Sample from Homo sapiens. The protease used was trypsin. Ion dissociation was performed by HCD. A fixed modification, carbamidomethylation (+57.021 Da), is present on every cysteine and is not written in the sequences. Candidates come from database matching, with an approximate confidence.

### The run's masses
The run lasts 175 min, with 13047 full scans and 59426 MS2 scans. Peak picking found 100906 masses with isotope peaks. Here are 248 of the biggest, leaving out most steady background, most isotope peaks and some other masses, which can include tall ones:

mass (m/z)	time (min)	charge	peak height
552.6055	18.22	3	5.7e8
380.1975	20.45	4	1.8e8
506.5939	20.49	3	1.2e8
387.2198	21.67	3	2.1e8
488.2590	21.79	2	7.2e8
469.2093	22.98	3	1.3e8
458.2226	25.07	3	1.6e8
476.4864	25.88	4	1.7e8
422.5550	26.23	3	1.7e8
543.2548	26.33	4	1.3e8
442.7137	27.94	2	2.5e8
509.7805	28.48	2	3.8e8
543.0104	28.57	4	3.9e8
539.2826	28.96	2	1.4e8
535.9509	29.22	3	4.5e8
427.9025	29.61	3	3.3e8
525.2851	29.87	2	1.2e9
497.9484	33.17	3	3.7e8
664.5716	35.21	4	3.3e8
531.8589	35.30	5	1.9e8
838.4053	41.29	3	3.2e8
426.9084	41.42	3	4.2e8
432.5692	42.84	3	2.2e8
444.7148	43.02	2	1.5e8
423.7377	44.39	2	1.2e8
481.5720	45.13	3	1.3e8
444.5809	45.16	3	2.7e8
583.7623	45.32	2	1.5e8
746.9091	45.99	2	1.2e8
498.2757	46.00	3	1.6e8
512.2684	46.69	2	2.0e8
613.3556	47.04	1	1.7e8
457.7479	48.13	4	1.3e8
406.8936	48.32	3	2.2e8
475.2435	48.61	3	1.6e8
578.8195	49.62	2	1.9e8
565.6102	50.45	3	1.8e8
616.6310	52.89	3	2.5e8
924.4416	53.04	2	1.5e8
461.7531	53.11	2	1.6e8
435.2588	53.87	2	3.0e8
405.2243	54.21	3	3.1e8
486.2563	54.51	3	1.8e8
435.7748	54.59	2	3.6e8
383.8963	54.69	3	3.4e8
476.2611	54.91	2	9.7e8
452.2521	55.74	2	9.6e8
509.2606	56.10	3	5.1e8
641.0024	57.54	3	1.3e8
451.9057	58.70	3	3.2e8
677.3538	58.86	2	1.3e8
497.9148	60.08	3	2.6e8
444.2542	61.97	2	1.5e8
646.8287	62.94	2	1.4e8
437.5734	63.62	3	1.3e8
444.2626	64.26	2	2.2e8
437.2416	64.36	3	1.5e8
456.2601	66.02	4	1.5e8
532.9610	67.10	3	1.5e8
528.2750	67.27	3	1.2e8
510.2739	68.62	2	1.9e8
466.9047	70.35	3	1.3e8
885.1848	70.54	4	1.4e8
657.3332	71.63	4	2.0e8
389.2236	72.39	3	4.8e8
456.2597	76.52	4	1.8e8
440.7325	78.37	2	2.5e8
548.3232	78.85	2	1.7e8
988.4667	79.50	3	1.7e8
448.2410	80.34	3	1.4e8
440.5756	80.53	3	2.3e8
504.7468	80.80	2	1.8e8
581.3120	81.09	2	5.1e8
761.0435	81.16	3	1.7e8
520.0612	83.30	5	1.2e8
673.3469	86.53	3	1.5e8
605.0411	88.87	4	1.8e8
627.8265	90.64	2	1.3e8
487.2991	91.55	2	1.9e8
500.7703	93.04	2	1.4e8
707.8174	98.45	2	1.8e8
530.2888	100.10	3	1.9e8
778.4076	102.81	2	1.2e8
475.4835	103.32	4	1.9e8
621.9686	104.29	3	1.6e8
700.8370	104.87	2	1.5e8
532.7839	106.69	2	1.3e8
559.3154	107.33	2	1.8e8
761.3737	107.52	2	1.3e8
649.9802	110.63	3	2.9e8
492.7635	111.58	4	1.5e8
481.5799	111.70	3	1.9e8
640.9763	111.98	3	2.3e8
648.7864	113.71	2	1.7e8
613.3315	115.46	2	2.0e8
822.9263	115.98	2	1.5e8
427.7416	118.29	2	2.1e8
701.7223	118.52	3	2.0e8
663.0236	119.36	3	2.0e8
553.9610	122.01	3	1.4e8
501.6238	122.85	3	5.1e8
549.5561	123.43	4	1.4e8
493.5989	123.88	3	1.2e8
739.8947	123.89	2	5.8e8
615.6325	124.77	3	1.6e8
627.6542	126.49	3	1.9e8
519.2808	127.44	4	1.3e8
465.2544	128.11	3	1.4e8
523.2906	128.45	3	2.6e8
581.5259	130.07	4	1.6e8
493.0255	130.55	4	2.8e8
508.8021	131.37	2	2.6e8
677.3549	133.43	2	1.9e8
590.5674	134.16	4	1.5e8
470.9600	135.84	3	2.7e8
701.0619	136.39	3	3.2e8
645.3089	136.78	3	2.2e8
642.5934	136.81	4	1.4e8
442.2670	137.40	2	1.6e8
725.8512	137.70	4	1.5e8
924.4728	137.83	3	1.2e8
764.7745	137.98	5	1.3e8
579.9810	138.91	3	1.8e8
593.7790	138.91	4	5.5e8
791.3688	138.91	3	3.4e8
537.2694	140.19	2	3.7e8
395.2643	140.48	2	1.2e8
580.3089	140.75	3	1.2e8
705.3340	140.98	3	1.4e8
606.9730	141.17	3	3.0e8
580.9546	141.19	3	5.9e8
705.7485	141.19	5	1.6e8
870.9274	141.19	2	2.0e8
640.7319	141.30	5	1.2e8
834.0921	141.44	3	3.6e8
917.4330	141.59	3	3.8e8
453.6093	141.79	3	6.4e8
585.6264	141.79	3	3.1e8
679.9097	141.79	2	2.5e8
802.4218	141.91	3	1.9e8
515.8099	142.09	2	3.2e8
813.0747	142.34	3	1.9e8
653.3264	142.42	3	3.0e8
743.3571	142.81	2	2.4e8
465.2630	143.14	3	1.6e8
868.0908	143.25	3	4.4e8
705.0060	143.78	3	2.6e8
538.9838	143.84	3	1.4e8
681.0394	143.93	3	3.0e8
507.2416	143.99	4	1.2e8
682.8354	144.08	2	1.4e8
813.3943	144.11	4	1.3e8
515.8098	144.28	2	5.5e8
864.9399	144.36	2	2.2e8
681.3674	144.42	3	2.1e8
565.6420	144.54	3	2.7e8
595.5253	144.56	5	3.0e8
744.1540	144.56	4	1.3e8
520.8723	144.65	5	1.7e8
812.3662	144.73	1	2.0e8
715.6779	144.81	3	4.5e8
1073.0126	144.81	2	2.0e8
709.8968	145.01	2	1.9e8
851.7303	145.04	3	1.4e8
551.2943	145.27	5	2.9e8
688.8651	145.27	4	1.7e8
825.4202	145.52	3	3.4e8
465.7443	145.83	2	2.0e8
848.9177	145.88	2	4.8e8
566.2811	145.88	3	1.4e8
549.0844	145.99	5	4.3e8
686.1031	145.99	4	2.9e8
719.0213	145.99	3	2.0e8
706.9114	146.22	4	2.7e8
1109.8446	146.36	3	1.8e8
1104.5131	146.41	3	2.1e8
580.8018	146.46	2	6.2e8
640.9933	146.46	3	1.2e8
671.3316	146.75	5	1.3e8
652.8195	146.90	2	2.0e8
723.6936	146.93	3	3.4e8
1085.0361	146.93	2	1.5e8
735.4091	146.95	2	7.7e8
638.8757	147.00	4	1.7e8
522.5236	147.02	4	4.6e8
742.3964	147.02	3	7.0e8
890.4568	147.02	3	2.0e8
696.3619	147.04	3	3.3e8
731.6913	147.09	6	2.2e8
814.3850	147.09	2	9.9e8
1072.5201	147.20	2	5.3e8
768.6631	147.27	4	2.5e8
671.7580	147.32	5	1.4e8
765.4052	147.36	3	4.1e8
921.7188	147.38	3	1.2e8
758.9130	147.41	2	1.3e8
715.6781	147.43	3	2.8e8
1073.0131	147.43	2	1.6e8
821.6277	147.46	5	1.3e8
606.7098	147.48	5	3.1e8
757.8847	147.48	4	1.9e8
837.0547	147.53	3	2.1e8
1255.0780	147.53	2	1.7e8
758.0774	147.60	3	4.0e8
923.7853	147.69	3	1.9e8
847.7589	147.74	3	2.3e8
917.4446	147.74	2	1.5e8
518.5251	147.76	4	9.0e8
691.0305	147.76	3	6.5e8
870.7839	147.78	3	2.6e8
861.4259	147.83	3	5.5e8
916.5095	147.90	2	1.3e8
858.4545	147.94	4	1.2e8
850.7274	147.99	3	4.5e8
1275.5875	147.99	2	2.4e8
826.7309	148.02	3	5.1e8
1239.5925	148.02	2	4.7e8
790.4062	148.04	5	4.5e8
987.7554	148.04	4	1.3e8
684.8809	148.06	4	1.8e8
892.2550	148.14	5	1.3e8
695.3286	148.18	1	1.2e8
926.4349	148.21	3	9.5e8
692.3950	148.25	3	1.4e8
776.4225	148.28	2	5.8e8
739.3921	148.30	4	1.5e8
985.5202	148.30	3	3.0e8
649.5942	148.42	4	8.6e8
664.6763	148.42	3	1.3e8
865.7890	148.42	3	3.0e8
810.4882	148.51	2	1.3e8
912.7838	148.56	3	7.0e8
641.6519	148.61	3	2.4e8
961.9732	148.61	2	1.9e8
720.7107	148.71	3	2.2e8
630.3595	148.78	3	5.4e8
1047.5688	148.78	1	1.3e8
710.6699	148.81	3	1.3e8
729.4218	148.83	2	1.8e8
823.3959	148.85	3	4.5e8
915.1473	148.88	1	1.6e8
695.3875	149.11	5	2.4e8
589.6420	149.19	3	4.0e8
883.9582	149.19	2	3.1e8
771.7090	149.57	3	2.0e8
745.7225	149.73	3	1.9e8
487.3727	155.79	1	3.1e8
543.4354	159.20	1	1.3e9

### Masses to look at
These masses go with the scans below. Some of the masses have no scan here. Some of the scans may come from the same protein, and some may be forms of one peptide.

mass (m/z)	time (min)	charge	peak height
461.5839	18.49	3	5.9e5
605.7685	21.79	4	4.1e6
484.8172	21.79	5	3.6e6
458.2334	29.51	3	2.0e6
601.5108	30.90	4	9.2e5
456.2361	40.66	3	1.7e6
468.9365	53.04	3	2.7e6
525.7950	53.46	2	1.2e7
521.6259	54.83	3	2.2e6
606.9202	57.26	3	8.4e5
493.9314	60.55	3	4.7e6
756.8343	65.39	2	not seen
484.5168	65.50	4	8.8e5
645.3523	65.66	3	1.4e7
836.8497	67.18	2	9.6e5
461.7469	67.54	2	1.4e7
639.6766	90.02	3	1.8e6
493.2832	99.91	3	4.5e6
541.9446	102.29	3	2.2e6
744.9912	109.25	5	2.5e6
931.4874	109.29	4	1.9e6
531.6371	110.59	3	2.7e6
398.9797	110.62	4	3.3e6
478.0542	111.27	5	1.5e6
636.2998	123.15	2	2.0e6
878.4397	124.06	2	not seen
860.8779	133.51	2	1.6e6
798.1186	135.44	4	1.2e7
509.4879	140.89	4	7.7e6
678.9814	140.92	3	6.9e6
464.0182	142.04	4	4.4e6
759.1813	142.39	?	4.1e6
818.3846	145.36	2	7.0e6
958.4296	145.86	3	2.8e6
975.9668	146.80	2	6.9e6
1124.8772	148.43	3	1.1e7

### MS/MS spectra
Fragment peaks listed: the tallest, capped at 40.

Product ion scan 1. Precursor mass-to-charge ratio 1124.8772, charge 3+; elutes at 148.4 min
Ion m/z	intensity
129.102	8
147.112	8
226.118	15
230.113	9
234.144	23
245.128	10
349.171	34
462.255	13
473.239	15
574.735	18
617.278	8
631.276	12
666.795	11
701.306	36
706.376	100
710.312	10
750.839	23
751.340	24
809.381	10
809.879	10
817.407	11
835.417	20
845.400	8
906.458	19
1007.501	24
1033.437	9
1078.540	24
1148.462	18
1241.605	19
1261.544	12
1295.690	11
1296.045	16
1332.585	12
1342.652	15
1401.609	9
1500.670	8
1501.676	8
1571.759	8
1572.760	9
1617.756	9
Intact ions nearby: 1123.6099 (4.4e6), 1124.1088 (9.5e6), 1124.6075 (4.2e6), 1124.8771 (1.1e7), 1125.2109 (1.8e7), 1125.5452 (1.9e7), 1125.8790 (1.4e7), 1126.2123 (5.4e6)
Candidate: VENHYDFQDIASVVALTQTYATAEPFIDSK [99%]
Labelled peaks:
129.10: y1-18
147.11: y1
230.11: int(TQ)
234.14: y2
245.13: int(PF)
349.17: y3
462.26: y4
473.24: int(PFID)
574.74: b9^2
631.28: b10^2
666.80: b11^2
701.31: b12-18^2
706.38: y6
710.31: b12^2
750.84: b13-18^2
751.34: b13-17^2
809.38: b14^2
809.88: b14^2 isotope
817.41: y7-18
835.42: y7
906.46: y8
1007.50: y9
1033.44: b8
1078.54: y10
1148.46: b9
1241.61: y11
1261.54: b10
1332.59: b11
1342.65: y12
1401.61: b12-18
1500.67: b13-18
1501.68: b13-18 isotope
1571.76: y14
1572.76: y28^2
1617.76: b14

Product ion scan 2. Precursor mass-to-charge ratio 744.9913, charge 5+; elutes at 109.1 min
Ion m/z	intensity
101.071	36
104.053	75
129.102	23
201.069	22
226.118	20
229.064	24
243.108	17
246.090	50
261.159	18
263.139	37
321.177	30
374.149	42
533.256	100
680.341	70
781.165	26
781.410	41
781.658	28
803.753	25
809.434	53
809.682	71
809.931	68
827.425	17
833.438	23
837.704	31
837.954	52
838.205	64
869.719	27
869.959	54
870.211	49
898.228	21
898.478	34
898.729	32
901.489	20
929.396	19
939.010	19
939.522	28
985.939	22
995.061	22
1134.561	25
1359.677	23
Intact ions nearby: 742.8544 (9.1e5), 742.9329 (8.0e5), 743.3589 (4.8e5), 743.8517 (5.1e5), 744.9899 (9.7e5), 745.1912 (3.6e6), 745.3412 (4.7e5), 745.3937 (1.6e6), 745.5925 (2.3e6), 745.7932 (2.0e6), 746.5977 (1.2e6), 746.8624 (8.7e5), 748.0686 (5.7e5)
Candidate: MNQLLSRTPALSPQRPLTTQQPQSGTLKDPDSSK [60%]
Labelled peaks:
101.07: immonium Q
104.05: immonium M
129.10: y1-18
229.06: b2-17
246.09: b2
321.18: y3
374.15: b3
533.26: y5
680.34: y13^2
803.75: y22^3
1134.56: y11
1359.68: y13

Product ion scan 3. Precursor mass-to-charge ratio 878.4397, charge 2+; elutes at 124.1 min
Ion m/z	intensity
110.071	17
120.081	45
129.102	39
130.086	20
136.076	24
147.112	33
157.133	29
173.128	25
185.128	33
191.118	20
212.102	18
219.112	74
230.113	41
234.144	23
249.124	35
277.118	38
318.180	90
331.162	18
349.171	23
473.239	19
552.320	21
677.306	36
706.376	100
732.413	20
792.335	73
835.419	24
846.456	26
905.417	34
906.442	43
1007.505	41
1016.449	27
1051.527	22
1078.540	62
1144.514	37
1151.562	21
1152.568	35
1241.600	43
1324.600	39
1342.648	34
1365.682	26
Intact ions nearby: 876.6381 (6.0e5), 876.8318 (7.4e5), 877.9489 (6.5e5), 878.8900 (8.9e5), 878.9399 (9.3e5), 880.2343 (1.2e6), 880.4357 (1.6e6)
Relative to scan 1, the neutral mass is about 1616.74 Da lighter. Shared peaks include that scan's y2, y3, y6, y7, y9, y10, y11 and y12.
Candidate: ALTQTYATAEPFIDSK [99%]
Labelled peaks:
120.08: immonium F
129.10: y1-18
130.09: y1-17
136.08: immonium Y
147.11: y1
157.13: a2
185.13: b2
212.10: int(TQ-18)
230.11: int(TQ)
234.14: y2
331.16: y3-18
349.17: y3
473.24: int(PFID)
706.38: y6
835.42: y7
1007.51: y9
1078.54: y10
1241.60: y11
1342.65: y12

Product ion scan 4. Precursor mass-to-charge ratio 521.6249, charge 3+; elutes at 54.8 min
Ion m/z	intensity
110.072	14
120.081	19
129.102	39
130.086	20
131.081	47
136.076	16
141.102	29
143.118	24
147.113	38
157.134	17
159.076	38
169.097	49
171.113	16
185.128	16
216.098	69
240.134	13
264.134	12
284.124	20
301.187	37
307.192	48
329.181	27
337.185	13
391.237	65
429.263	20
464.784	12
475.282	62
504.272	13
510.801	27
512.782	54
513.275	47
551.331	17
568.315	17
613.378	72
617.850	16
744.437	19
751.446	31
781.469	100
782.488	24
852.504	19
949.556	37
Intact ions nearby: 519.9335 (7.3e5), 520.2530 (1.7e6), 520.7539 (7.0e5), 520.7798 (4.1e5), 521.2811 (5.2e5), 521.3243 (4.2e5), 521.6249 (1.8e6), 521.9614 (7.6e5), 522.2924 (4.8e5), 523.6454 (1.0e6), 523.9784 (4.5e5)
Candidate: SAGLVDAPAPAPAAARK [99%]
Labelled peaks:
129.10: y1-18
130.09: y1-17
131.08: a2
141.10: int(AP-28)
143.12: int(GL-28)
147.11: y1
159.08: b2
169.10: int(AP)
171.11: int(GL)
216.10: b3
240.13: int(APA)
284.12: int(DAP)
301.19: a4
307.19: y6^2
329.18: b4
337.19: int(APAP)
391.24: y8^2
475.28: y10^2
510.80: y11^2
568.32: y12^2
613.38: y6
617.85: y13^2
781.47: y8
852.50: y9
949.56: y10

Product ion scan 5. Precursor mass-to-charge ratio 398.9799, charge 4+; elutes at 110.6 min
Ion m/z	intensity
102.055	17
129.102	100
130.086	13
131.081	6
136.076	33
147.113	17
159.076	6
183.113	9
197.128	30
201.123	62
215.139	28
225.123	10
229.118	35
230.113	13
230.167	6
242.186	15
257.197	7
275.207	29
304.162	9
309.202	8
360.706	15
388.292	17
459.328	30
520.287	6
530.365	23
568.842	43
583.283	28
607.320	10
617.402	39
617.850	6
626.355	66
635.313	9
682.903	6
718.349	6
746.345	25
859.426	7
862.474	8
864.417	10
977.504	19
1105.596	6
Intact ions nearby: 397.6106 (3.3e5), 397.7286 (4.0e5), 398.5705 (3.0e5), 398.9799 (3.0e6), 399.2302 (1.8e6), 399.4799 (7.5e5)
Candidate: VELDSRYLSAALKK [99%]
Labelled peaks:
102.06: immonium E
129.10: y1-18
130.09: y1-17
131.08: int(SA-28)
136.08: immonium Y
147.11: y1
159.08: int(SA)
201.12: a2
229.12: b2
230.11: int(SAA)
230.17: y4^2
242.19: int(LK)
257.20: y2-18
275.21: y2
309.20: y6^2
388.29: y3
459.33: y4
520.29: int(SRYL)
530.37: y5
568.84: y10^2
617.40: y6
626.36: y11^2
682.90: y12^2

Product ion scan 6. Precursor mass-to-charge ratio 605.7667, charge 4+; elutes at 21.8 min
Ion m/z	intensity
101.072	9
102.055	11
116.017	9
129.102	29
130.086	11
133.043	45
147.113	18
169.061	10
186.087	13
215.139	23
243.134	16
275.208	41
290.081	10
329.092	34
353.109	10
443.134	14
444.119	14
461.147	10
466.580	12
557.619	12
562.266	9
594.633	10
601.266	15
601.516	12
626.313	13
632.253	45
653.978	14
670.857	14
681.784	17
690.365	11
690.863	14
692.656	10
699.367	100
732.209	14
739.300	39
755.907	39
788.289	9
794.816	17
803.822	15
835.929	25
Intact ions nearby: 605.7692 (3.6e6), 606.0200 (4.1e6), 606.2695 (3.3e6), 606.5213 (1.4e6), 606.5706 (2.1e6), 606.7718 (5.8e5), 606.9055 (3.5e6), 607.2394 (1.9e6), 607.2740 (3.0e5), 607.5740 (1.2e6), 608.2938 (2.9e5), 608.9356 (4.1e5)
Candidate: QGCDCECLGGGRISHQSQDKK [90%]
Labelled peaks:
101.07: a1
102.06: immonium E
129.10: y1-18
130.09: y1-17
133.04: immonium C(cam)
147.11: y1
169.06: b2-17
186.09: b2
275.21: y2
290.08: int(CE)
329.09: b3-17
443.13: b4-18
444.12: b4-17
461.15: b4
466.58: y13^3
557.62: y15^3
601.27: p-18^4
601.52: p-17^4
653.98: y17^3
670.86: y12^2
690.37: y13-18^2
690.86: y13-18^2 isotope
699.37: y13^2
732.21: b6-18
755.91: y14^2
835.93: y15^2

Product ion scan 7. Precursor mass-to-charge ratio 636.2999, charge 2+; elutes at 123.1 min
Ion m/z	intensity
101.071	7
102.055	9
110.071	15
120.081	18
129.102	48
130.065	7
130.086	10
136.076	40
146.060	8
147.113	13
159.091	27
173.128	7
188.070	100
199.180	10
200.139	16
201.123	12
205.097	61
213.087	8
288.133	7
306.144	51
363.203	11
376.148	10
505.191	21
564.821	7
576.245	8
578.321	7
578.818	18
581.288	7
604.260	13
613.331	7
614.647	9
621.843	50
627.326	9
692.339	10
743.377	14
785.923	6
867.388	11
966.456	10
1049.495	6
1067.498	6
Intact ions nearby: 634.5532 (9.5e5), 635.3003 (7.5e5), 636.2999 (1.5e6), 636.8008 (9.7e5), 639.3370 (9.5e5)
Candidate: AKYPDYEVTW [99%]
Labelled peaks:
102.06: immonium E
136.08: immonium Y
159.09: immonium W
200.14: b2
205.10: y1
288.13: y2-18
306.14: y2
363.20: b3
376.15: int(YPD)
505.19: int(PDYE)
604.26: int(PDYEV)
867.39: b7
966.46: b8
1049.50: b9-18
1067.50: b9

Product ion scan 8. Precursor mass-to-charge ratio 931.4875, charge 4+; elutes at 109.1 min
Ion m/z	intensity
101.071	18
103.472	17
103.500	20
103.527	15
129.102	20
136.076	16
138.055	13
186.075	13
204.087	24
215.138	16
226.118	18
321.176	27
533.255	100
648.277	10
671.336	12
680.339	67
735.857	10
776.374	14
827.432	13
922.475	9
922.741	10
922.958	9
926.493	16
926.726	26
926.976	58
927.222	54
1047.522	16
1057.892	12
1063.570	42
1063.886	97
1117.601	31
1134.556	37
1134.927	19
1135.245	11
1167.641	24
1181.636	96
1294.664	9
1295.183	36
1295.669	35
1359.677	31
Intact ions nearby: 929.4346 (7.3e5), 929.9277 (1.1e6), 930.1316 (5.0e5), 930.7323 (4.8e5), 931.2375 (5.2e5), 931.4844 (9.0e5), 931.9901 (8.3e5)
Candidate: MNQLLSRTPALSPQRPLTTQQPQSGTLKDPDSSK with an M+2 precursor [90%]
Labelled peaks:
101.07: immonium Q
129.10: y1-18
215.14: int(LT)
226.12: int(PQ)
321.18: y3
533.26: y5
648.28: y6
671.34: y13-18^2
680.34: y13^2
735.86: y14-17^2
776.37: y7
926.49: y26^3
926.73: p-17^4
926.98: p-17^4 isotope
927.22: p-17^4 2nd isotope
1047.52: y10
1063.57: b29^3
1117.60: b20^2
1134.56: y11
1181.64: b21^2
1295.67: b12-17
1359.68: y13

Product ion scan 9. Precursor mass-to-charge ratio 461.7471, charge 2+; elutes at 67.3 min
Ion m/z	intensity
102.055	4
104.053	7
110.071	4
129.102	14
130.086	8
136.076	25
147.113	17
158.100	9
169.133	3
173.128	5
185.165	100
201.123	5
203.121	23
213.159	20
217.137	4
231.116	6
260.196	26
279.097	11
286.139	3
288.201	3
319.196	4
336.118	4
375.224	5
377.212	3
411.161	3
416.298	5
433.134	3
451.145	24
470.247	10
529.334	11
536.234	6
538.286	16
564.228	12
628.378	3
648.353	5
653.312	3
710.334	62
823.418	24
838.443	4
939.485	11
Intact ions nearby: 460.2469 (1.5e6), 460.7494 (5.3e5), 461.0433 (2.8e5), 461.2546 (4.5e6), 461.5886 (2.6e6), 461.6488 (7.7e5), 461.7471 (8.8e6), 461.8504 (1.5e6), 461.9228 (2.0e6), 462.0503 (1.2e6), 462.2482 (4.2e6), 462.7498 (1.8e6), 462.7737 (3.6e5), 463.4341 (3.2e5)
Candidate: VLGDYDIK [99%]
Labelled peaks:
129.10: y1-18
130.09: y1-17
136.08: immonium Y
147.11: y1
185.17: a2
213.16: b2
260.20: y2
279.10: int(DY)
286.14: int(LGD)
336.12: int(GDY)
375.22: y3
451.15: int(GDYD)
538.29: y4
653.31: y5
710.33: y6
823.42: y7
Further peaks fit a co-eluting peptide: VIMVTGDHPITAK, charge 3, m/z 461.25; its peaks: y3 319.20, y5 529.33, y8 838.44, y9 939.49

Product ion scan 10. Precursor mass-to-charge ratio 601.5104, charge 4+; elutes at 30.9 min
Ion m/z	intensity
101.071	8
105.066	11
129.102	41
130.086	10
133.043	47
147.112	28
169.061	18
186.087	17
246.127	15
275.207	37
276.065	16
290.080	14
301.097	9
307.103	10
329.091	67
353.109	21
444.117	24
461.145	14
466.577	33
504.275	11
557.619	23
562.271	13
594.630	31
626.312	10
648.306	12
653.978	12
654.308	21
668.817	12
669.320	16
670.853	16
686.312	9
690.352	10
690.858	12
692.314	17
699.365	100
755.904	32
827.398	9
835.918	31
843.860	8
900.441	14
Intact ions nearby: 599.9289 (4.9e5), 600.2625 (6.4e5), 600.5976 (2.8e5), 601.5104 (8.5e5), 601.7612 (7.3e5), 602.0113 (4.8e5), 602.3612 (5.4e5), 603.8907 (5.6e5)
Relative to scan 6, the neutral mass is about 17.03 Da lighter. Recurring here: that scan's y2, y12^2, y13^2, y13^3, y14^2, y15^2, y15^3 and y17^3. Moved by the same mass: scan 6's b2 to 169.06, b4 to 444.12.
Candidate: [-17.0265]-QGCDCECLGGGRISHQSQDKK [99%]
Labelled peaks:
101.07: immonium Q
129.10: y1-18
130.09: y1-17
133.04: immonium C(cam)
147.11: y1
169.06: b2
275.21: y2
276.07: int(CD)
290.08: int(CE)
301.10: a3
329.09: b3
444.12: b4
466.58: y13^3
504.28: y14^3
557.62: y15^3
653.98: y17^3
654.31: y17^3 isotope
670.85: y12^2
690.35: y13-18^2
690.86: y13-17^2
692.31: y18^3
699.37: y13^2
755.90: y14^2
827.40: y15-17^2
835.92: y15^2
900.44: y16^2

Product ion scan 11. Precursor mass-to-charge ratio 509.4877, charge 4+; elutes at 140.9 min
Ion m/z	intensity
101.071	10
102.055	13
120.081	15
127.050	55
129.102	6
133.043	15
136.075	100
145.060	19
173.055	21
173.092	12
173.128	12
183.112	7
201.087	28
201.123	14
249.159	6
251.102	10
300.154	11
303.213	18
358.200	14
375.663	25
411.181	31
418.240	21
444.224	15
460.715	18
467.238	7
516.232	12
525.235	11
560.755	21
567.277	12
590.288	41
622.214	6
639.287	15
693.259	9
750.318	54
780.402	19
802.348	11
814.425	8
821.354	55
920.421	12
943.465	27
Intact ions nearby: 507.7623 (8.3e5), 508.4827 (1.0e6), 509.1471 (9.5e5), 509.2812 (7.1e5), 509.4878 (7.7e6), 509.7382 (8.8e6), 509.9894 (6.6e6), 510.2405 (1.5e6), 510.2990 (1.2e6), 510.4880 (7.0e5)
Candidate: GDYFRYLAEVACGDDRK [99%]
Labelled peaks:
102.06: immonium E
120.08: immonium F
129.10: y1-18
133.04: immonium C(cam)
136.08: immonium Y
145.06: a2
173.06: b2
173.09: int(AE-28)
201.09: int(AE)
300.15: int(AEV)
303.21: y2
375.66: y6^2
411.18: y7^2
418.24: y3
460.72: y8^2
467.24: int(YFR)
525.24: y9^2
560.76: y10^2
567.28: y14^3
590.29: y5
639.29: b5
750.32: y6
802.35: b6
821.35: y7
920.42: y8

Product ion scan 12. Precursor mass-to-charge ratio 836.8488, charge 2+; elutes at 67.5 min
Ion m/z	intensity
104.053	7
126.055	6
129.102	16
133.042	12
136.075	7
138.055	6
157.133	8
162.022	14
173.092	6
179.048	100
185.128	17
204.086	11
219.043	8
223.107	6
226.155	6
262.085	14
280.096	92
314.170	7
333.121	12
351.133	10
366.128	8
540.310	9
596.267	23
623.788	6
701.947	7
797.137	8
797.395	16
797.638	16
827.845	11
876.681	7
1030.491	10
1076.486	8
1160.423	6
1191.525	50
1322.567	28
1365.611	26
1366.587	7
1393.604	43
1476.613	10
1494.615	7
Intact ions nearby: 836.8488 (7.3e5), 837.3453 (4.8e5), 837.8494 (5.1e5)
Candidate: LAEQAERYDDMATC [99%]
Labelled peaks:
104.05: immonium M
133.04: immonium C(cam)
136.08: immonium Y
157.13: a2
173.09: int(AT)
179.05: y1
185.13: b2
262.09: y2-18
280.10: y2
314.17: b3
333.12: y3-18
351.13: y3
596.27: b10^2
827.85: p-18^2
1160.42: y9
1191.53: b10
1322.57: b11
1365.61: a12
1393.60: b12

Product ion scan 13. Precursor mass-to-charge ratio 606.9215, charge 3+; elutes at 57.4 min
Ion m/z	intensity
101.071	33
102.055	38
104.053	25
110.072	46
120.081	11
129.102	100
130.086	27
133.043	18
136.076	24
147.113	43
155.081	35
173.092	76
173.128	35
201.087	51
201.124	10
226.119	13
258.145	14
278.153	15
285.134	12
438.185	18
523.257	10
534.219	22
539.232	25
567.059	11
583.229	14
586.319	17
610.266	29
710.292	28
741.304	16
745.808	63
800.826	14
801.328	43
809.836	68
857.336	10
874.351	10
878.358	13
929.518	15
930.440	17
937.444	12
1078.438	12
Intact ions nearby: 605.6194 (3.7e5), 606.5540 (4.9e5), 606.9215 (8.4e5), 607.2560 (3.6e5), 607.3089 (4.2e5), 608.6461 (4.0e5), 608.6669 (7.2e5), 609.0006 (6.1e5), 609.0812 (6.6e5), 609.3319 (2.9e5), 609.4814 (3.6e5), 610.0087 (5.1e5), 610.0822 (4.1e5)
Candidate: AEQAERYDDMATCMK [99%]
Labelled peaks:
101.07: immonium Q
102.06: immonium E
104.05: immonium M
129.10: y1-18
130.09: y1-17
133.04: immonium C(cam)
136.08: immonium Y
147.11: y1
173.09: a2
201.09: b2
278.15: y2
438.19: y3
539.23: y4
610.27: y5
710.29: y11^2
741.30: y6
745.81: y12^2
800.83: y13-18^2
801.33: y13-17^2
809.84: y13^2
874.35: y14^2
1078.44: b9

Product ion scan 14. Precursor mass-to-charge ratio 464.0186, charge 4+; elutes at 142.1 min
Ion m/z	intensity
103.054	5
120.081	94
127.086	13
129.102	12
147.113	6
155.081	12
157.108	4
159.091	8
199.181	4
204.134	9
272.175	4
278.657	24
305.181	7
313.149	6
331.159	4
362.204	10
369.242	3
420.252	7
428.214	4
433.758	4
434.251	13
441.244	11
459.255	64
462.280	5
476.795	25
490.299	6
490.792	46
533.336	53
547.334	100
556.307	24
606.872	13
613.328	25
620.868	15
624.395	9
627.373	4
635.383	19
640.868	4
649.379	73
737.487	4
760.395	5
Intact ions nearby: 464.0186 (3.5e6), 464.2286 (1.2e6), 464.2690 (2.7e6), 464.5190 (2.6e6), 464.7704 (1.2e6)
Candidate: RTPWRGILLFGPPGTGK [99%]
Labelled peaks:
120.08: immonium F
127.09: int(GP-28)
129.10: y1-18
147.11: y1
155.08: int(GP)
159.09: immonium W
204.13: y2
278.66: y6^2
305.18: y3
313.15: int(PGTG)
362.20: y4
434.25: b7^2
441.24: y5-18
459.26: y5
490.79: b8^2
547.33: b9^2
556.31: y6
613.33: y7
620.87: b10^2
640.87: b11-17^2
649.38: b11^2
760.40: y8

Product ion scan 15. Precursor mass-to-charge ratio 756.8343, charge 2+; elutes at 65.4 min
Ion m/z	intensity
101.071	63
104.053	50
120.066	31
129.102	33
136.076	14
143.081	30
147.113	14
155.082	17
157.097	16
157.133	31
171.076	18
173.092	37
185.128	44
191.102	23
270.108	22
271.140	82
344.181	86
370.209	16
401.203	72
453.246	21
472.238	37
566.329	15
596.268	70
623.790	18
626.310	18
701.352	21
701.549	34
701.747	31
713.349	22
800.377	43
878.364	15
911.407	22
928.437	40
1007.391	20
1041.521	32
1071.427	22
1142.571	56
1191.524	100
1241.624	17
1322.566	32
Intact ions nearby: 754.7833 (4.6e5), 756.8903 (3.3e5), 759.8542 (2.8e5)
Relative to scan 12, this peptide measures about 160.03 Da lighter. Shared peaks include scan 12's b2, b10, b10^2 and b11. Moved by the same mass: that scan's y2 to 120.07 (y1 here), y3 to 191.10 (y2 here).
Candidate: LAEQAERYDDMAT [80%]
Labelled peaks:
101.07: immonium Q
104.05: immonium M
120.07: y1
136.08: immonium Y
157.13: a2
173.09: y2-18
185.13: b2
191.10: y2
472.24: b8-18^2
596.27: b10^2
1191.52: b10
1322.57: b11

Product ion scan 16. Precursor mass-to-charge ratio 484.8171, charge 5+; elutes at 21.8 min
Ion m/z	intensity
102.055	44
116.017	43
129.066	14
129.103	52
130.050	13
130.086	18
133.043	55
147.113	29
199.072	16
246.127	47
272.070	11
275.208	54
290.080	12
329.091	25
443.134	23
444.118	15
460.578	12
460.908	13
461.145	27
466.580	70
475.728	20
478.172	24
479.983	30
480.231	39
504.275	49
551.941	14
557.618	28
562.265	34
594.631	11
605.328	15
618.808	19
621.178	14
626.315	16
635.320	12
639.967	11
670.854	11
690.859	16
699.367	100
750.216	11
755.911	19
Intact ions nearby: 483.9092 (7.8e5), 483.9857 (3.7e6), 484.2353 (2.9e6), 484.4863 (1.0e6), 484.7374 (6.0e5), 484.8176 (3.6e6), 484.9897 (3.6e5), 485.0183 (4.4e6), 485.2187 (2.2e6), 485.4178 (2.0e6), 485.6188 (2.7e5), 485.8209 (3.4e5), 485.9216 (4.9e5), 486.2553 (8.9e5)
The same neutral mass as scan 6, at another charge and at about the same time. The peaks in common include that scan's b4, y1, y2, y12^2, y13^2, y13^3, y14^2 and y15^3.
Candidate: QGCDCECLGGGRISHQSQDKK [90%]
Labelled peaks:
102.06: immonium E
129.10: y1-18
130.09: y1-17
133.04: immonium C(cam)
147.11: y1
272.07: int(CE-18)
275.21: y2
290.08: int(CE)
329.09: b3-17
443.13: b4-18
444.12: b4-17
461.15: b4
466.58: y13^3
504.28: y14^3
557.62: y15^3
605.33: y5
621.18: b5
670.85: y12^2
690.86: y13-17^2
699.37: y13^2
750.22: b6
755.91: y14^2

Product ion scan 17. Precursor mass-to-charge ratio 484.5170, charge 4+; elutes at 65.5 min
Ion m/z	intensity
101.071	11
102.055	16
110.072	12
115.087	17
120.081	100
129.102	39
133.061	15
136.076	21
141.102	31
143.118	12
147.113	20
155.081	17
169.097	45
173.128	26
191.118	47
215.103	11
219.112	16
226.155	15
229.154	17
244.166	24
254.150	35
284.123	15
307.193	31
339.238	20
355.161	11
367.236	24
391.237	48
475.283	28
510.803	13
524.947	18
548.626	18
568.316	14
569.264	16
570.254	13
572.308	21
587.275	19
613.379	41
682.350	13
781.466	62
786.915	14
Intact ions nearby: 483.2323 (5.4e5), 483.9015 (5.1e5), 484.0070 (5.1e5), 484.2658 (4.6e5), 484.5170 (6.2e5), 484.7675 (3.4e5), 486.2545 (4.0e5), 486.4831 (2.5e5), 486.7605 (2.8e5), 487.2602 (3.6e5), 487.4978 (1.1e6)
Candidate: QTAASAGLVDAPAPAPAAARK with an M+1 precursor [90%]
Labelled peaks:
101.07: a1
129.10: y1-18
147.11: y1
284.12: b3-17
307.19: y6^2
355.16: b4-17
391.24: y8^2
475.28: y10^2
510.80: y11^2
568.32: y12^2
569.26: b7-18
570.25: b7-17
587.28: b7
613.38: y6
682.35: b8-18
781.47: y8

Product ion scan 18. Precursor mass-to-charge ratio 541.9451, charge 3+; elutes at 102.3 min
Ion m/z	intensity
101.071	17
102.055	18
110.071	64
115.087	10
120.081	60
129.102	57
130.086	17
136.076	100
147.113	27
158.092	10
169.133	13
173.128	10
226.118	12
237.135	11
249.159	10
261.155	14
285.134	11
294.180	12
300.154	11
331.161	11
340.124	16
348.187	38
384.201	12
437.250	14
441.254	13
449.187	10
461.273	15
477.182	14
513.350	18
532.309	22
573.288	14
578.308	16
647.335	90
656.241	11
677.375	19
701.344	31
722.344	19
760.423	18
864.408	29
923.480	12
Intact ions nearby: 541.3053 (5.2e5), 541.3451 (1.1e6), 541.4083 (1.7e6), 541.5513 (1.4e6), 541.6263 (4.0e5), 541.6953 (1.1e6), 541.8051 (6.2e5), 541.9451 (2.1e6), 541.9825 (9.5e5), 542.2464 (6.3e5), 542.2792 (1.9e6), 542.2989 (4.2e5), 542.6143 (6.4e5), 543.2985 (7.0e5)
Candidate: SDKELQYIDAISNK [99%]
Labelled peaks:
101.07: immonium Q
102.06: immonium E
129.10: y1-18
130.09: y1-17
136.08: immonium Y
147.11: y1
261.16: y2
300.15: int(IDA)
331.16: b3
348.19: y3
461.27: y4
532.31: y5
573.29: b5
647.34: y6
701.34: b6
760.42: y7
864.41: b7
923.48: y8

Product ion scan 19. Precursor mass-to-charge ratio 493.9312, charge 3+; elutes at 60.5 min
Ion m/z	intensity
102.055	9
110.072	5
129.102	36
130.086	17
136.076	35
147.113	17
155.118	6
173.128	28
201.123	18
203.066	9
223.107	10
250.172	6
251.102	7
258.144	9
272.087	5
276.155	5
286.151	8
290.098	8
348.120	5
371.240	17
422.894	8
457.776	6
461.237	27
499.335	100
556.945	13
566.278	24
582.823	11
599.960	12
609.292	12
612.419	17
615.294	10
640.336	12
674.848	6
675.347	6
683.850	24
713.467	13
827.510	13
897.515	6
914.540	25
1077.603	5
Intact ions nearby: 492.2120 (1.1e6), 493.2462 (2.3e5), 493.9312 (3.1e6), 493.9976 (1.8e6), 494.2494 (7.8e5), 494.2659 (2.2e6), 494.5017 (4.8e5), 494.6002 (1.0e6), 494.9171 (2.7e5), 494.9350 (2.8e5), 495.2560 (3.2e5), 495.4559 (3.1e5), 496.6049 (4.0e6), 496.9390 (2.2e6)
Candidate: LSDSYSNTLPVRK [99%]
Labelled peaks:
129.10: y1-18
130.09: y1-17
136.08: immonium Y
147.11: y1
173.13: a2
201.12: b2
203.07: int(SD)
223.11: int(SY-28)
250.17: y4^2
251.10: int(SY)
272.09: int(SDS-18)
290.10: int(SDS)
457.78: y8^2
499.34: y4
582.82: y10^2
612.42: y5
640.34: y11^2
674.85: y12-18^2
675.35: y12-18^2 isotope
683.85: y12^2
713.47: y6
827.51: y7
897.52: y8-17
914.54: y8
1077.60: y9

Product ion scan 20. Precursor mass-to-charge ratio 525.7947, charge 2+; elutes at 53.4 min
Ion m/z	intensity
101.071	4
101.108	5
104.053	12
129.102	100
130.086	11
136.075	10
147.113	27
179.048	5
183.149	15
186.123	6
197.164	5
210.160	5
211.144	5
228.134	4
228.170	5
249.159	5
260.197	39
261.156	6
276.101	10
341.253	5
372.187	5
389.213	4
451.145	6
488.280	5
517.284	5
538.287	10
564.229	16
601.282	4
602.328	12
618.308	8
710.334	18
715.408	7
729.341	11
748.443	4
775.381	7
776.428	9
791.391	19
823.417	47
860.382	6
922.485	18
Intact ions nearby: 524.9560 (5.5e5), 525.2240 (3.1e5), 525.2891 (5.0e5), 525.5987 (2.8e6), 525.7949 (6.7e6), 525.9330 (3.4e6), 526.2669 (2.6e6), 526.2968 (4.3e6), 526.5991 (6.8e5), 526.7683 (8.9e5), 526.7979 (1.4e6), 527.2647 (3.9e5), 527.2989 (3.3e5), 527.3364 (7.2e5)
Compared with scan 9, the neutral mass is about 128.10 Da heavier. Shared peaks include that scan's y1, y2, y4, y6 and y7. Moved by the same mass: scan 9's b2 to 341.25 (b3 here).
Candidate: KVLGDYDIK [99%]
Labelled peaks:
101.11: a1
129.10: y1-18
130.09: y1-17
136.08: immonium Y
147.11: y1
210.16: b2-18
211.14: b2-17
228.17: b2
260.20: y2
341.25: b3
451.15: int(GDYD)
517.28: p-17^2
538.29: y4
710.33: y6
791.39: b7
823.42: y7
922.49: y8

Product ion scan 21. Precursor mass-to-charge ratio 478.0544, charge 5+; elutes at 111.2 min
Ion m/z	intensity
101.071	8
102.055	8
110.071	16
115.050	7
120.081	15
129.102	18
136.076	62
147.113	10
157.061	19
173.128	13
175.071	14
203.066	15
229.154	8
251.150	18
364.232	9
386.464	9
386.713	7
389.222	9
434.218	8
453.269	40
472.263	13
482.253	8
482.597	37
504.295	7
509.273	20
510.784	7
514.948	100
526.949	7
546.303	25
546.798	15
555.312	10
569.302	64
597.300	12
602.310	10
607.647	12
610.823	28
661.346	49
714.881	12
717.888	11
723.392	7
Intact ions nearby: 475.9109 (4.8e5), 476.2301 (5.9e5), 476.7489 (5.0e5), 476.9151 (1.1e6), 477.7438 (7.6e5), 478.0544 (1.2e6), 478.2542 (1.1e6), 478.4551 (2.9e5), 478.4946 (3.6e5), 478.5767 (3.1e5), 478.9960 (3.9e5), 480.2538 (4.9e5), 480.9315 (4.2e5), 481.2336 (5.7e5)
Candidate: LHLGTTQNSLTEADFRELGRK [90%]
Labelled peaks:
101.07: immonium Q
102.06: immonium E
110.07: immonium H
120.08: immonium F
129.10: y1-18
147.11: y1
251.15: b2
364.23: b3
453.27: y7^2
504.30: b5-18
510.78: y8^2
546.30: y9^2
602.31: y10-17^2
610.82: y10^2
661.35: y11^2
717.89: y12^2

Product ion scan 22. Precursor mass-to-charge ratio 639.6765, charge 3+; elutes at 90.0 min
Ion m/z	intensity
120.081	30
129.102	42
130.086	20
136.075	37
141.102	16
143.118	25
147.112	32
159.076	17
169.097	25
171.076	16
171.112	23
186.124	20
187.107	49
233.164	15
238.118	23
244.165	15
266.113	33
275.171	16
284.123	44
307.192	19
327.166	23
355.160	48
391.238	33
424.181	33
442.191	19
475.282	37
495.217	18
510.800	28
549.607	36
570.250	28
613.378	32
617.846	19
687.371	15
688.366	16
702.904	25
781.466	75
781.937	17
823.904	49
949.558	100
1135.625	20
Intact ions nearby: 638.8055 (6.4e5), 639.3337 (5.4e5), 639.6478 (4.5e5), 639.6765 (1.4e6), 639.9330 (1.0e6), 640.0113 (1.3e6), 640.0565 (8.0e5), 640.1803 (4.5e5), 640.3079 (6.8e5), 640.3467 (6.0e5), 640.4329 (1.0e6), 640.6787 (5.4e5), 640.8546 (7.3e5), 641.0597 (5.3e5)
Compared with scan 4, this peptide measures about 354.15 Da heavier. Recurring here: scan 4's y6, y6^2, y8, y8^2, y10, y10^2, y11^2 and y13^2. Shifted by that mass: scan 4's b3 to 570.25 (b7 here).
Candidate: [-17.0265]-QTAASAGLVDAPAPAPAAARK [99%]
Labelled peaks:
129.10: y1-18
130.09: y1-17
141.10: int(AP-28)
143.12: int(GL-28)
147.11: y1
159.08: int(AS)
169.10: int(AP)
171.11: int(GL)
266.11: b3-18
284.12: b3
307.19: y6^2
327.17: a4
355.16: b4
391.24: y8^2
424.18: b5-18
442.19: b5
475.28: y10^2
495.22: b6-18
510.80: y11^2
570.25: b7
613.38: y6
617.85: y13^2
702.90: y15^2
781.47: y8
781.94: y17^2
949.56: y10
1135.63: y12

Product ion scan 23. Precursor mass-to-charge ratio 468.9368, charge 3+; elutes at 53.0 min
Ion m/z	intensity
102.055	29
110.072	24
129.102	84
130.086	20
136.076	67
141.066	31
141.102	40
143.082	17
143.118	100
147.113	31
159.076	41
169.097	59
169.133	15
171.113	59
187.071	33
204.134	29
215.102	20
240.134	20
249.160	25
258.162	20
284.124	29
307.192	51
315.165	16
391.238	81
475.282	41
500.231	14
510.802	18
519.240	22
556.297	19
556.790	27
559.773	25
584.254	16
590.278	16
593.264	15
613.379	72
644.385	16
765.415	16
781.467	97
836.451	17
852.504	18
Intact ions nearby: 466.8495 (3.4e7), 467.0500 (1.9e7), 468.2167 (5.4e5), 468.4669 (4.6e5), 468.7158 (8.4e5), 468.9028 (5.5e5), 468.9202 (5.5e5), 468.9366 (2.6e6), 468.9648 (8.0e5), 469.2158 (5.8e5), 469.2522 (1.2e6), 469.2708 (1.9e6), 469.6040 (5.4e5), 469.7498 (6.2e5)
Compared with scan 4, this peptide measures about 158.06 Da lighter. Recurring here: that scan's y1, y6, y6^2, y8, y8^2, y9, y10^2 and y11^2. Moved by the same mass: that scan's b4 to 171.11 (b2 here).
Candidate: GLVDAPAPAPAAARK [99%]
Labelled peaks:
129.10: y1-18
130.09: y1-17
141.10: int(AP-28)
143.08: int(AA)
143.12: a2
147.11: y1
159.08: int(DA-28)
169.10: int(AP)
171.11: b2
187.07: int(DA)
215.10: int(VD)
240.13: int(APA)
284.12: int(DAP)
307.19: y6^2
391.24: y8^2
475.28: y10^2
510.80: y11^2
613.38: y6
781.47: y8
852.50: y9

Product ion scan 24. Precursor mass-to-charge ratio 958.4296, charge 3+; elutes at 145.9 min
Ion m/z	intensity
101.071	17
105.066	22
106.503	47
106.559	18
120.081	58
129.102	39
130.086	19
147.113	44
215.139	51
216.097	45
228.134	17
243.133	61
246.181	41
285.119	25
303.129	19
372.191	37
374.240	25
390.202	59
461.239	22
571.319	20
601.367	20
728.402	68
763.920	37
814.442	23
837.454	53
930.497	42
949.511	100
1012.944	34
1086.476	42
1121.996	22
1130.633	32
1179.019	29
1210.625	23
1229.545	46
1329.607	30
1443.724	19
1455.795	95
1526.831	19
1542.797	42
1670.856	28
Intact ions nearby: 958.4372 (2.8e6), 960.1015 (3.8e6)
Candidate: SQSLTNAFSFSESSFFRSSANEDEAK [90%]
Labelled peaks:
101.07: immonium Q
120.08: immonium F
129.10: y1-18
130.09: y1-17
147.11: y1
216.10: b2
285.12: b3-18
303.13: b3
1012.94: y18^2
1086.48: y19^2
1122.00: y20^2
1179.02: y21^2
1229.55: y22^2
1329.61: y24^2
Further peaks fit a co-eluting peptide: EIFAPLDERMLGAVQVK, charge 2, m/z 958.52; its peaks: b2 243.13, y2 246.18, y3 374.24, b3 390.20, b4 461.24, y6 601.37, y10 1130.63, b13 1443.72, y13 1455.80, y14 1526.83, b14 1542.80, b15 1670.86

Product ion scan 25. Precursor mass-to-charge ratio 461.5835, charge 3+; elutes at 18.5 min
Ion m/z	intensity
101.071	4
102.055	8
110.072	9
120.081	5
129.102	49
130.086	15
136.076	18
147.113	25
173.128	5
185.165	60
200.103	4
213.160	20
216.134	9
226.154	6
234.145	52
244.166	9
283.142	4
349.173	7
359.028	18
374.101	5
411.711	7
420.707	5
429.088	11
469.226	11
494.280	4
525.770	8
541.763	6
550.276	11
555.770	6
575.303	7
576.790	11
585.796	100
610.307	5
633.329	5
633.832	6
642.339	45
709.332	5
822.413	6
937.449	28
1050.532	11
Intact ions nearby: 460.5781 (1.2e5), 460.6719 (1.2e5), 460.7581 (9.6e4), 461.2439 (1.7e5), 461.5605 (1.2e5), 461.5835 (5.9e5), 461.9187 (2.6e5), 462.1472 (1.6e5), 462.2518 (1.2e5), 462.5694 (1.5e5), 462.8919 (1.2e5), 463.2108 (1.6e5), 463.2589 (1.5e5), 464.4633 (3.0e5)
Candidate: VLAQSRHELDSK [99%]
Labelled peaks:
101.07: immonium Q
102.06: immonium E
110.07: immonium H
129.10: y1-18
130.09: y1-17
147.11: y1
185.17: a2
200.10: int(AQ)
213.16: b2
216.13: y2-18
234.15: y2
349.17: y3
541.76: y9-17^2
550.28: y9^2
575.30: b10^2
576.79: y10-18^2
585.80: y10^2
610.31: b11-17^2
633.33: y11-18^2
633.83: y11-18^2 isotope
642.34: y11^2

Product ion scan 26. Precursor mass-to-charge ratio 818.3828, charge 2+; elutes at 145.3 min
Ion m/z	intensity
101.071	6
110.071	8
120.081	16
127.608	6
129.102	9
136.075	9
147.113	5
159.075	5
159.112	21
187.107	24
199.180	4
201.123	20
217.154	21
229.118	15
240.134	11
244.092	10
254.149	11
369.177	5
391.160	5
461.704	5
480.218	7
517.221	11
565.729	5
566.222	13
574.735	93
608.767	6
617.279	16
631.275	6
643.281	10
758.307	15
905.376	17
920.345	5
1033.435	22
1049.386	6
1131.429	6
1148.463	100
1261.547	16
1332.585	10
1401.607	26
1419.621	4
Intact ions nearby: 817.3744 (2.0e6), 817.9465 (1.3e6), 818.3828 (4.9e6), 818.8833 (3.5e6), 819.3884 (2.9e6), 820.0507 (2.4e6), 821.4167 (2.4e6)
Relative to scan 1, the neutral mass is about 1736.86 Da lighter. Shared peaks include scan 1's b8, b9, b9^2, b10, b10^2 and b11.
Candidate: VENHYDFQDIASVV [99%]
Labelled peaks:
101.07: immonium Q
110.07: immonium H
120.08: immonium F
136.08: immonium Y
159.08: int(AS)
159.11: int(SV-28)
187.11: int(SV)
201.12: a2
217.15: y2
229.12: b2
244.09: int(EN)
391.16: int(DFQ)
480.22: b4
517.22: b8^2
565.73: b9-18^2
566.22: b9-17^2
574.74: b9^2
631.28: b10^2
643.28: b5
758.31: b6
905.38: b7
1033.44: b8
1131.43: b9-17
1148.46: b9
1261.55: b10
1332.59: b11
1401.61: b12-18
1419.62: b12

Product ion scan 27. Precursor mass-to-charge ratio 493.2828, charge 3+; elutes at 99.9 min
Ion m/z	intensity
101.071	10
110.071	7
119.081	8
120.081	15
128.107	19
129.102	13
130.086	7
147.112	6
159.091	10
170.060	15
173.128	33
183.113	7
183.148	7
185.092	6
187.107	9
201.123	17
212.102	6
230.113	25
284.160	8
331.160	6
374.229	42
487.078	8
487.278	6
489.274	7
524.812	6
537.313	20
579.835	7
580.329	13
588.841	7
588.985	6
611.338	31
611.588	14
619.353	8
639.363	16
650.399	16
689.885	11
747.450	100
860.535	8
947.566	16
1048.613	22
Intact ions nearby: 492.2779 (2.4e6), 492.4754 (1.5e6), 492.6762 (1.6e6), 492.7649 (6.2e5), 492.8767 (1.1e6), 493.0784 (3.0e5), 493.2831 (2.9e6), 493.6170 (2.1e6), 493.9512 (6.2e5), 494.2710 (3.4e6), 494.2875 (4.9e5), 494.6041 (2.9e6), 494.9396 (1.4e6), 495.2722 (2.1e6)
Candidate: VTTQTSLPLFRSK [99%]
Labelled peaks:
101.07: immonium Q
120.08: immonium F
129.10: y1-18
130.09: y1-17
147.11: y1
173.13: a2
183.11: b2-18
201.12: b2
212.10: int(TQ-18)
230.11: int(TQ)
284.16: b3-18
331.16: int(TTQ)
374.23: y6^2
487.28: p-18^3
524.81: y9^2
537.31: y4
579.84: y10-18^2
580.33: y10-17^2
588.84: y10^2
639.36: y11^2
650.40: y5
689.89: y12^2
747.45: y6
860.54: y7
947.57: y8
1048.61: y9

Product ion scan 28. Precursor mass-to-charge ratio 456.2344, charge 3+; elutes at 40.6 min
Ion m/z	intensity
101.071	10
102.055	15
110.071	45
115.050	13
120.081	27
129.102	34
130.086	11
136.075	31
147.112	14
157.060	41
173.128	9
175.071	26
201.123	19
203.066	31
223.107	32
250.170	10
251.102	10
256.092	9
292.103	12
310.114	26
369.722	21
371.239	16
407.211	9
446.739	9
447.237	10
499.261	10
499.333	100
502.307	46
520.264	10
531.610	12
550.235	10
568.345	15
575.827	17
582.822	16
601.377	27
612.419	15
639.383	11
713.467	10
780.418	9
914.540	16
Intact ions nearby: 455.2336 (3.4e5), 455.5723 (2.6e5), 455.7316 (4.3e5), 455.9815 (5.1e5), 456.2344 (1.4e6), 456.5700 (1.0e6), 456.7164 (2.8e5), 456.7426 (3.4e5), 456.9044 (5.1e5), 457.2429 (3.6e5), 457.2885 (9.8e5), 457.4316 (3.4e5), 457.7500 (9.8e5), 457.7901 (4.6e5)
Compared with scan 19, the neutral mass is about 113.09 Da lighter. Shared peaks include that scan's y1, y4, y4^2, y5, y6, y8 and y10^2.
Candidate: SDSYSNTLPVRK [99%]
Labelled peaks:
129.10: y1-18
130.09: y1-17
136.08: immonium Y
147.11: y1
175.07: a2
203.07: b2
250.17: y4^2
499.33: y4
582.82: y10^2
612.42: y5
713.47: y6
914.54: y8

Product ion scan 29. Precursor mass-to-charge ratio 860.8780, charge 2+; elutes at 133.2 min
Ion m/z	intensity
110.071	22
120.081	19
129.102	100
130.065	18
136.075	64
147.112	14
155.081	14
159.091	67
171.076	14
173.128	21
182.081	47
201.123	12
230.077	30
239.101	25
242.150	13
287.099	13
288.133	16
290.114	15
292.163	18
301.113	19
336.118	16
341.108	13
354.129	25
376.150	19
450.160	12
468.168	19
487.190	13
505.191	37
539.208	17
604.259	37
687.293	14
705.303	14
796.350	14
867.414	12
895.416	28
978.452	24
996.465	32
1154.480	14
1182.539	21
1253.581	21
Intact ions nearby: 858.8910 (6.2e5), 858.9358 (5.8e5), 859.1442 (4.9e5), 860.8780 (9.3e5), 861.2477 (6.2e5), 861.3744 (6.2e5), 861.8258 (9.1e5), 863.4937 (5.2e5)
Candidate: KYPDYEVTWANDGY [99%]
Labelled peaks:
136.08: immonium Y
159.09: immonium W
173.13: int(VT-28)
182.08: y1
201.12: int(VT)
230.08: int(ND)
239.10: y2
287.10: int(NDG)
288.13: int(TW)
292.16: b2
301.11: int(AND)
336.12: y3-18
354.13: y3
376.15: int(YPD)
450.16: y4-18
468.17: y4
487.19: int(WAND)
505.19: int(PDYE)
539.21: y5
604.26: int(PDYEV)
705.30: int(PDYEVT)
796.35: b6
895.42: b7
978.45: b8-18
996.47: b8
1182.54: b9
1253.58: b10

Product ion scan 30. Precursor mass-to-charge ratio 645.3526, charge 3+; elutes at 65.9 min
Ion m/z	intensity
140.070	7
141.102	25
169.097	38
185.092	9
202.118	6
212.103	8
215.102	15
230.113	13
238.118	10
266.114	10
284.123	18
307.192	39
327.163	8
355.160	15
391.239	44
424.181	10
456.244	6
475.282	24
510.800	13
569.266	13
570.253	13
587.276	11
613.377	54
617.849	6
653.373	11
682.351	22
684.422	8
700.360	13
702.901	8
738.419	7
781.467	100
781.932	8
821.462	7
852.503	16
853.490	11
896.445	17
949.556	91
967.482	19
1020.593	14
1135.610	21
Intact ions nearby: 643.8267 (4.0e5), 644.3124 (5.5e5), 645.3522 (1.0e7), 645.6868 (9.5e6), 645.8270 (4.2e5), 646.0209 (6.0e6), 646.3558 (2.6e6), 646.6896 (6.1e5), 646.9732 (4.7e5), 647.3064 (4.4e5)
Compared with scan 22, this peptide measures about 17.03 Da heavier. The peaks in common include scan 22's y8^2, y10, y10^2, y11^2, y12, y13^2, y15^2 and y17^2. Shifted by that mass: that scan's b7 to 587.28.
Candidate: QTAASAGLVDAPAPAPAAARK [99%]
Labelled peaks:
141.10: int(AP-28)
169.10: int(AP)
202.12: a2
212.10: b2-18
215.10: int(VD)
230.11: b2
284.12: b3-17
307.19: y6^2
355.16: b4-17
391.24: y8^2
475.28: y10^2
510.80: y11^2
569.27: b7-18
570.25: b7-17
587.28: b7
613.38: y6
617.85: y13^2
682.35: b8-18
700.36: b8
702.90: y15^2
738.42: y16^2
781.47: y8
781.93: y17^2
852.50: y9
896.45: b10-18
949.56: y10
967.48: b11-18
1020.59: y11
1135.61: y12

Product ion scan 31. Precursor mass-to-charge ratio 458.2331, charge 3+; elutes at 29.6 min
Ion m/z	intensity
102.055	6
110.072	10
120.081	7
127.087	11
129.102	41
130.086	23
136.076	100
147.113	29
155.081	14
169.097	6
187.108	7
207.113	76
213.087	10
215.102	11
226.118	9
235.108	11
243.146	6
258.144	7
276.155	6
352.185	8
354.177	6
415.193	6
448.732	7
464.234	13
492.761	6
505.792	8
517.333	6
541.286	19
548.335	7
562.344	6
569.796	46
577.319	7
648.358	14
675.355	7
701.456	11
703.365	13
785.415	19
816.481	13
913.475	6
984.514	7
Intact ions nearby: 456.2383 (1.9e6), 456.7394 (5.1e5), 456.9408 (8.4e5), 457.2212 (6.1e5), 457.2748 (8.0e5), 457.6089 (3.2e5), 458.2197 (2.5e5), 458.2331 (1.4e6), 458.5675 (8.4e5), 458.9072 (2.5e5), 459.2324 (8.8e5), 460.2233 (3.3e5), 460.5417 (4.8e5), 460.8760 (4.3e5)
Candidate: AYGPAQHAISTEK [99%]
Labelled peaks:
102.06: immonium E
110.07: immonium H
127.09: int(GP-28)
129.10: y1-18
130.09: y1-17
136.08: immonium Y
147.11: y1
155.08: int(GP)
169.10: int(PA)
207.11: a2
226.12: int(GPA)
235.11: b2
258.14: y2-18
276.16: y2
354.18: int(GPAQ)
448.73: y8-17^2
464.23: y4
492.76: y9^2
541.29: y10^2
569.80: y11^2
577.32: y5
648.36: y6
785.42: y7
913.48: y8
984.51: y9

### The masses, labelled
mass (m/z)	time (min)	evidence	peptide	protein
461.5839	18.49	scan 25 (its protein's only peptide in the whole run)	VLAQSRHELDSK	MSI1 (rests on one peptide)
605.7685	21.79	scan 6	QGCDCECLGGGRISHQSQDKK	PHPT1
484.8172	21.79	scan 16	QGCDCECLGGGRISHQSQDKK	PHPT1
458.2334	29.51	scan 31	AYGPAQHAISTEK	PHPT1
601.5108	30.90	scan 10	[-17.0265]-QGCDCECLGGGRISHQSQDKK	PHPT1
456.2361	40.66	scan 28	SDSYSNTLPVRK	BAIAP2
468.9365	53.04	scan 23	GLVDAPAPAPAAARK	SYN2
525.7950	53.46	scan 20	KVLGDYDIK	SYN2
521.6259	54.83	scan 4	SAGLVDAPAPAPAAARK	SYN2
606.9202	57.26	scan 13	AEQAERYDDMATCMK	YWHAQ
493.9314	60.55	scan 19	LSDSYSNTLPVRK	BAIAP2
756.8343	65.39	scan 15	LAEQAERYDDMAT (uncertain)	YWHAQ, if the peptide is right
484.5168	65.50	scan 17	QTAASAGLVDAPAPAPAAARK with an M+1 precursor	SYN2
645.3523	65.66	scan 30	QTAASAGLVDAPAPAPAAARK	SYN2
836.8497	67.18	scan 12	LAEQAERYDDMATC	YWHAQ
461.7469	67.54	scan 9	VLGDYDIK	SYN2
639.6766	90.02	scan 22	[-17.0265]-QTAASAGLVDAPAPAPAAARK	SYN2
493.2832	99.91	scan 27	VTTQTSLPLFRSK	SNX1
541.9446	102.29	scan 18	SDKELQYIDAISNK	BAIAP2
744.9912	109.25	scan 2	MNQLLSRTPALSPQRPLTTQQPQSGTLKDPDSSK (uncertain)	SYN2, if the peptide is right
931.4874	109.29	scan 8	MNQLLSRTPALSPQRPLTTQQPQSGTLKDPDSSK with an M+2 precursor	SYN2
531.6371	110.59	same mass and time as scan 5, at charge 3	VELDSRYLSAALKK	BAIAP2
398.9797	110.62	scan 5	VELDSRYLSAALKK	BAIAP2
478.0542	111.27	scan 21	LHLGTTQNSLTEADFRELGRK	VPS4B
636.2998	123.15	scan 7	AKYPDYEVTW	PHPT1
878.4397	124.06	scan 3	ALTQTYATAEPFIDSK	SYN2
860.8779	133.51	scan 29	KYPDYEVTWANDGY	PHPT1
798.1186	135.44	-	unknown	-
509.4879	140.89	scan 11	GDYFRYLAEVACGDDRK	YWHAQ
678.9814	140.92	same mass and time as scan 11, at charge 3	GDYFRYLAEVACGDDRK	YWHAQ
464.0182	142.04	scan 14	RTPWRGILLFGPPGTGK	VPS4B (or a close relative)
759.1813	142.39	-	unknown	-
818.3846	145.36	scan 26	VENHYDFQDIASVV	SYN2
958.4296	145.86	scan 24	SQSLTNAFSFSESSFFRSSANEDEAK	SYN2
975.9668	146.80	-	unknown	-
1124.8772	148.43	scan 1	VENHYDFQDIASVVALTQTYATAEPFIDSK	SYN2

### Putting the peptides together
- Scans 1, 3, 4, 8, 9, 17, 20, 22, 23, 24, 26 and 30: 10 peptides of Synapsin-2 (SYN2, Q92777). These scans cover residues 92-112, 134-142, 282-311, 414-447 and 540-565 of its 582 residues. Scan 2 may belong here too.
- Scans 5, 18, 19 and 28: 4 peptides of BAR/IMD domain-containing adapter protein 2 (BAIAP2, Q9UQB8). These scans cover residues 109-122, 158-171 and 333-345 of its 552 residues.
- Scans 6, 7, 10, 16, 29 and 31: 4 peptides of 14 kDa phosphohistidine phosphatase (PHPT1, Q9NRX4). These scans cover residues 67-87, 96-108 and 111-125 of its 125 residues.
- Scans 11, 12 and 13: 3 peptides of 14-3-3 protein theta (YWHAQ, P27348). These scans cover residues 12-27 and 123-139 of its 245 residues. Scan 15 may belong here too.
- Scans 14 and 21: 2 peptides of Vacuolar protein sorting-associated protein 4B (VPS4B, O75351). These scans cover residues 164-180 and 312-332 of its 444 residues. 1 of the peptides could also come from a close relative.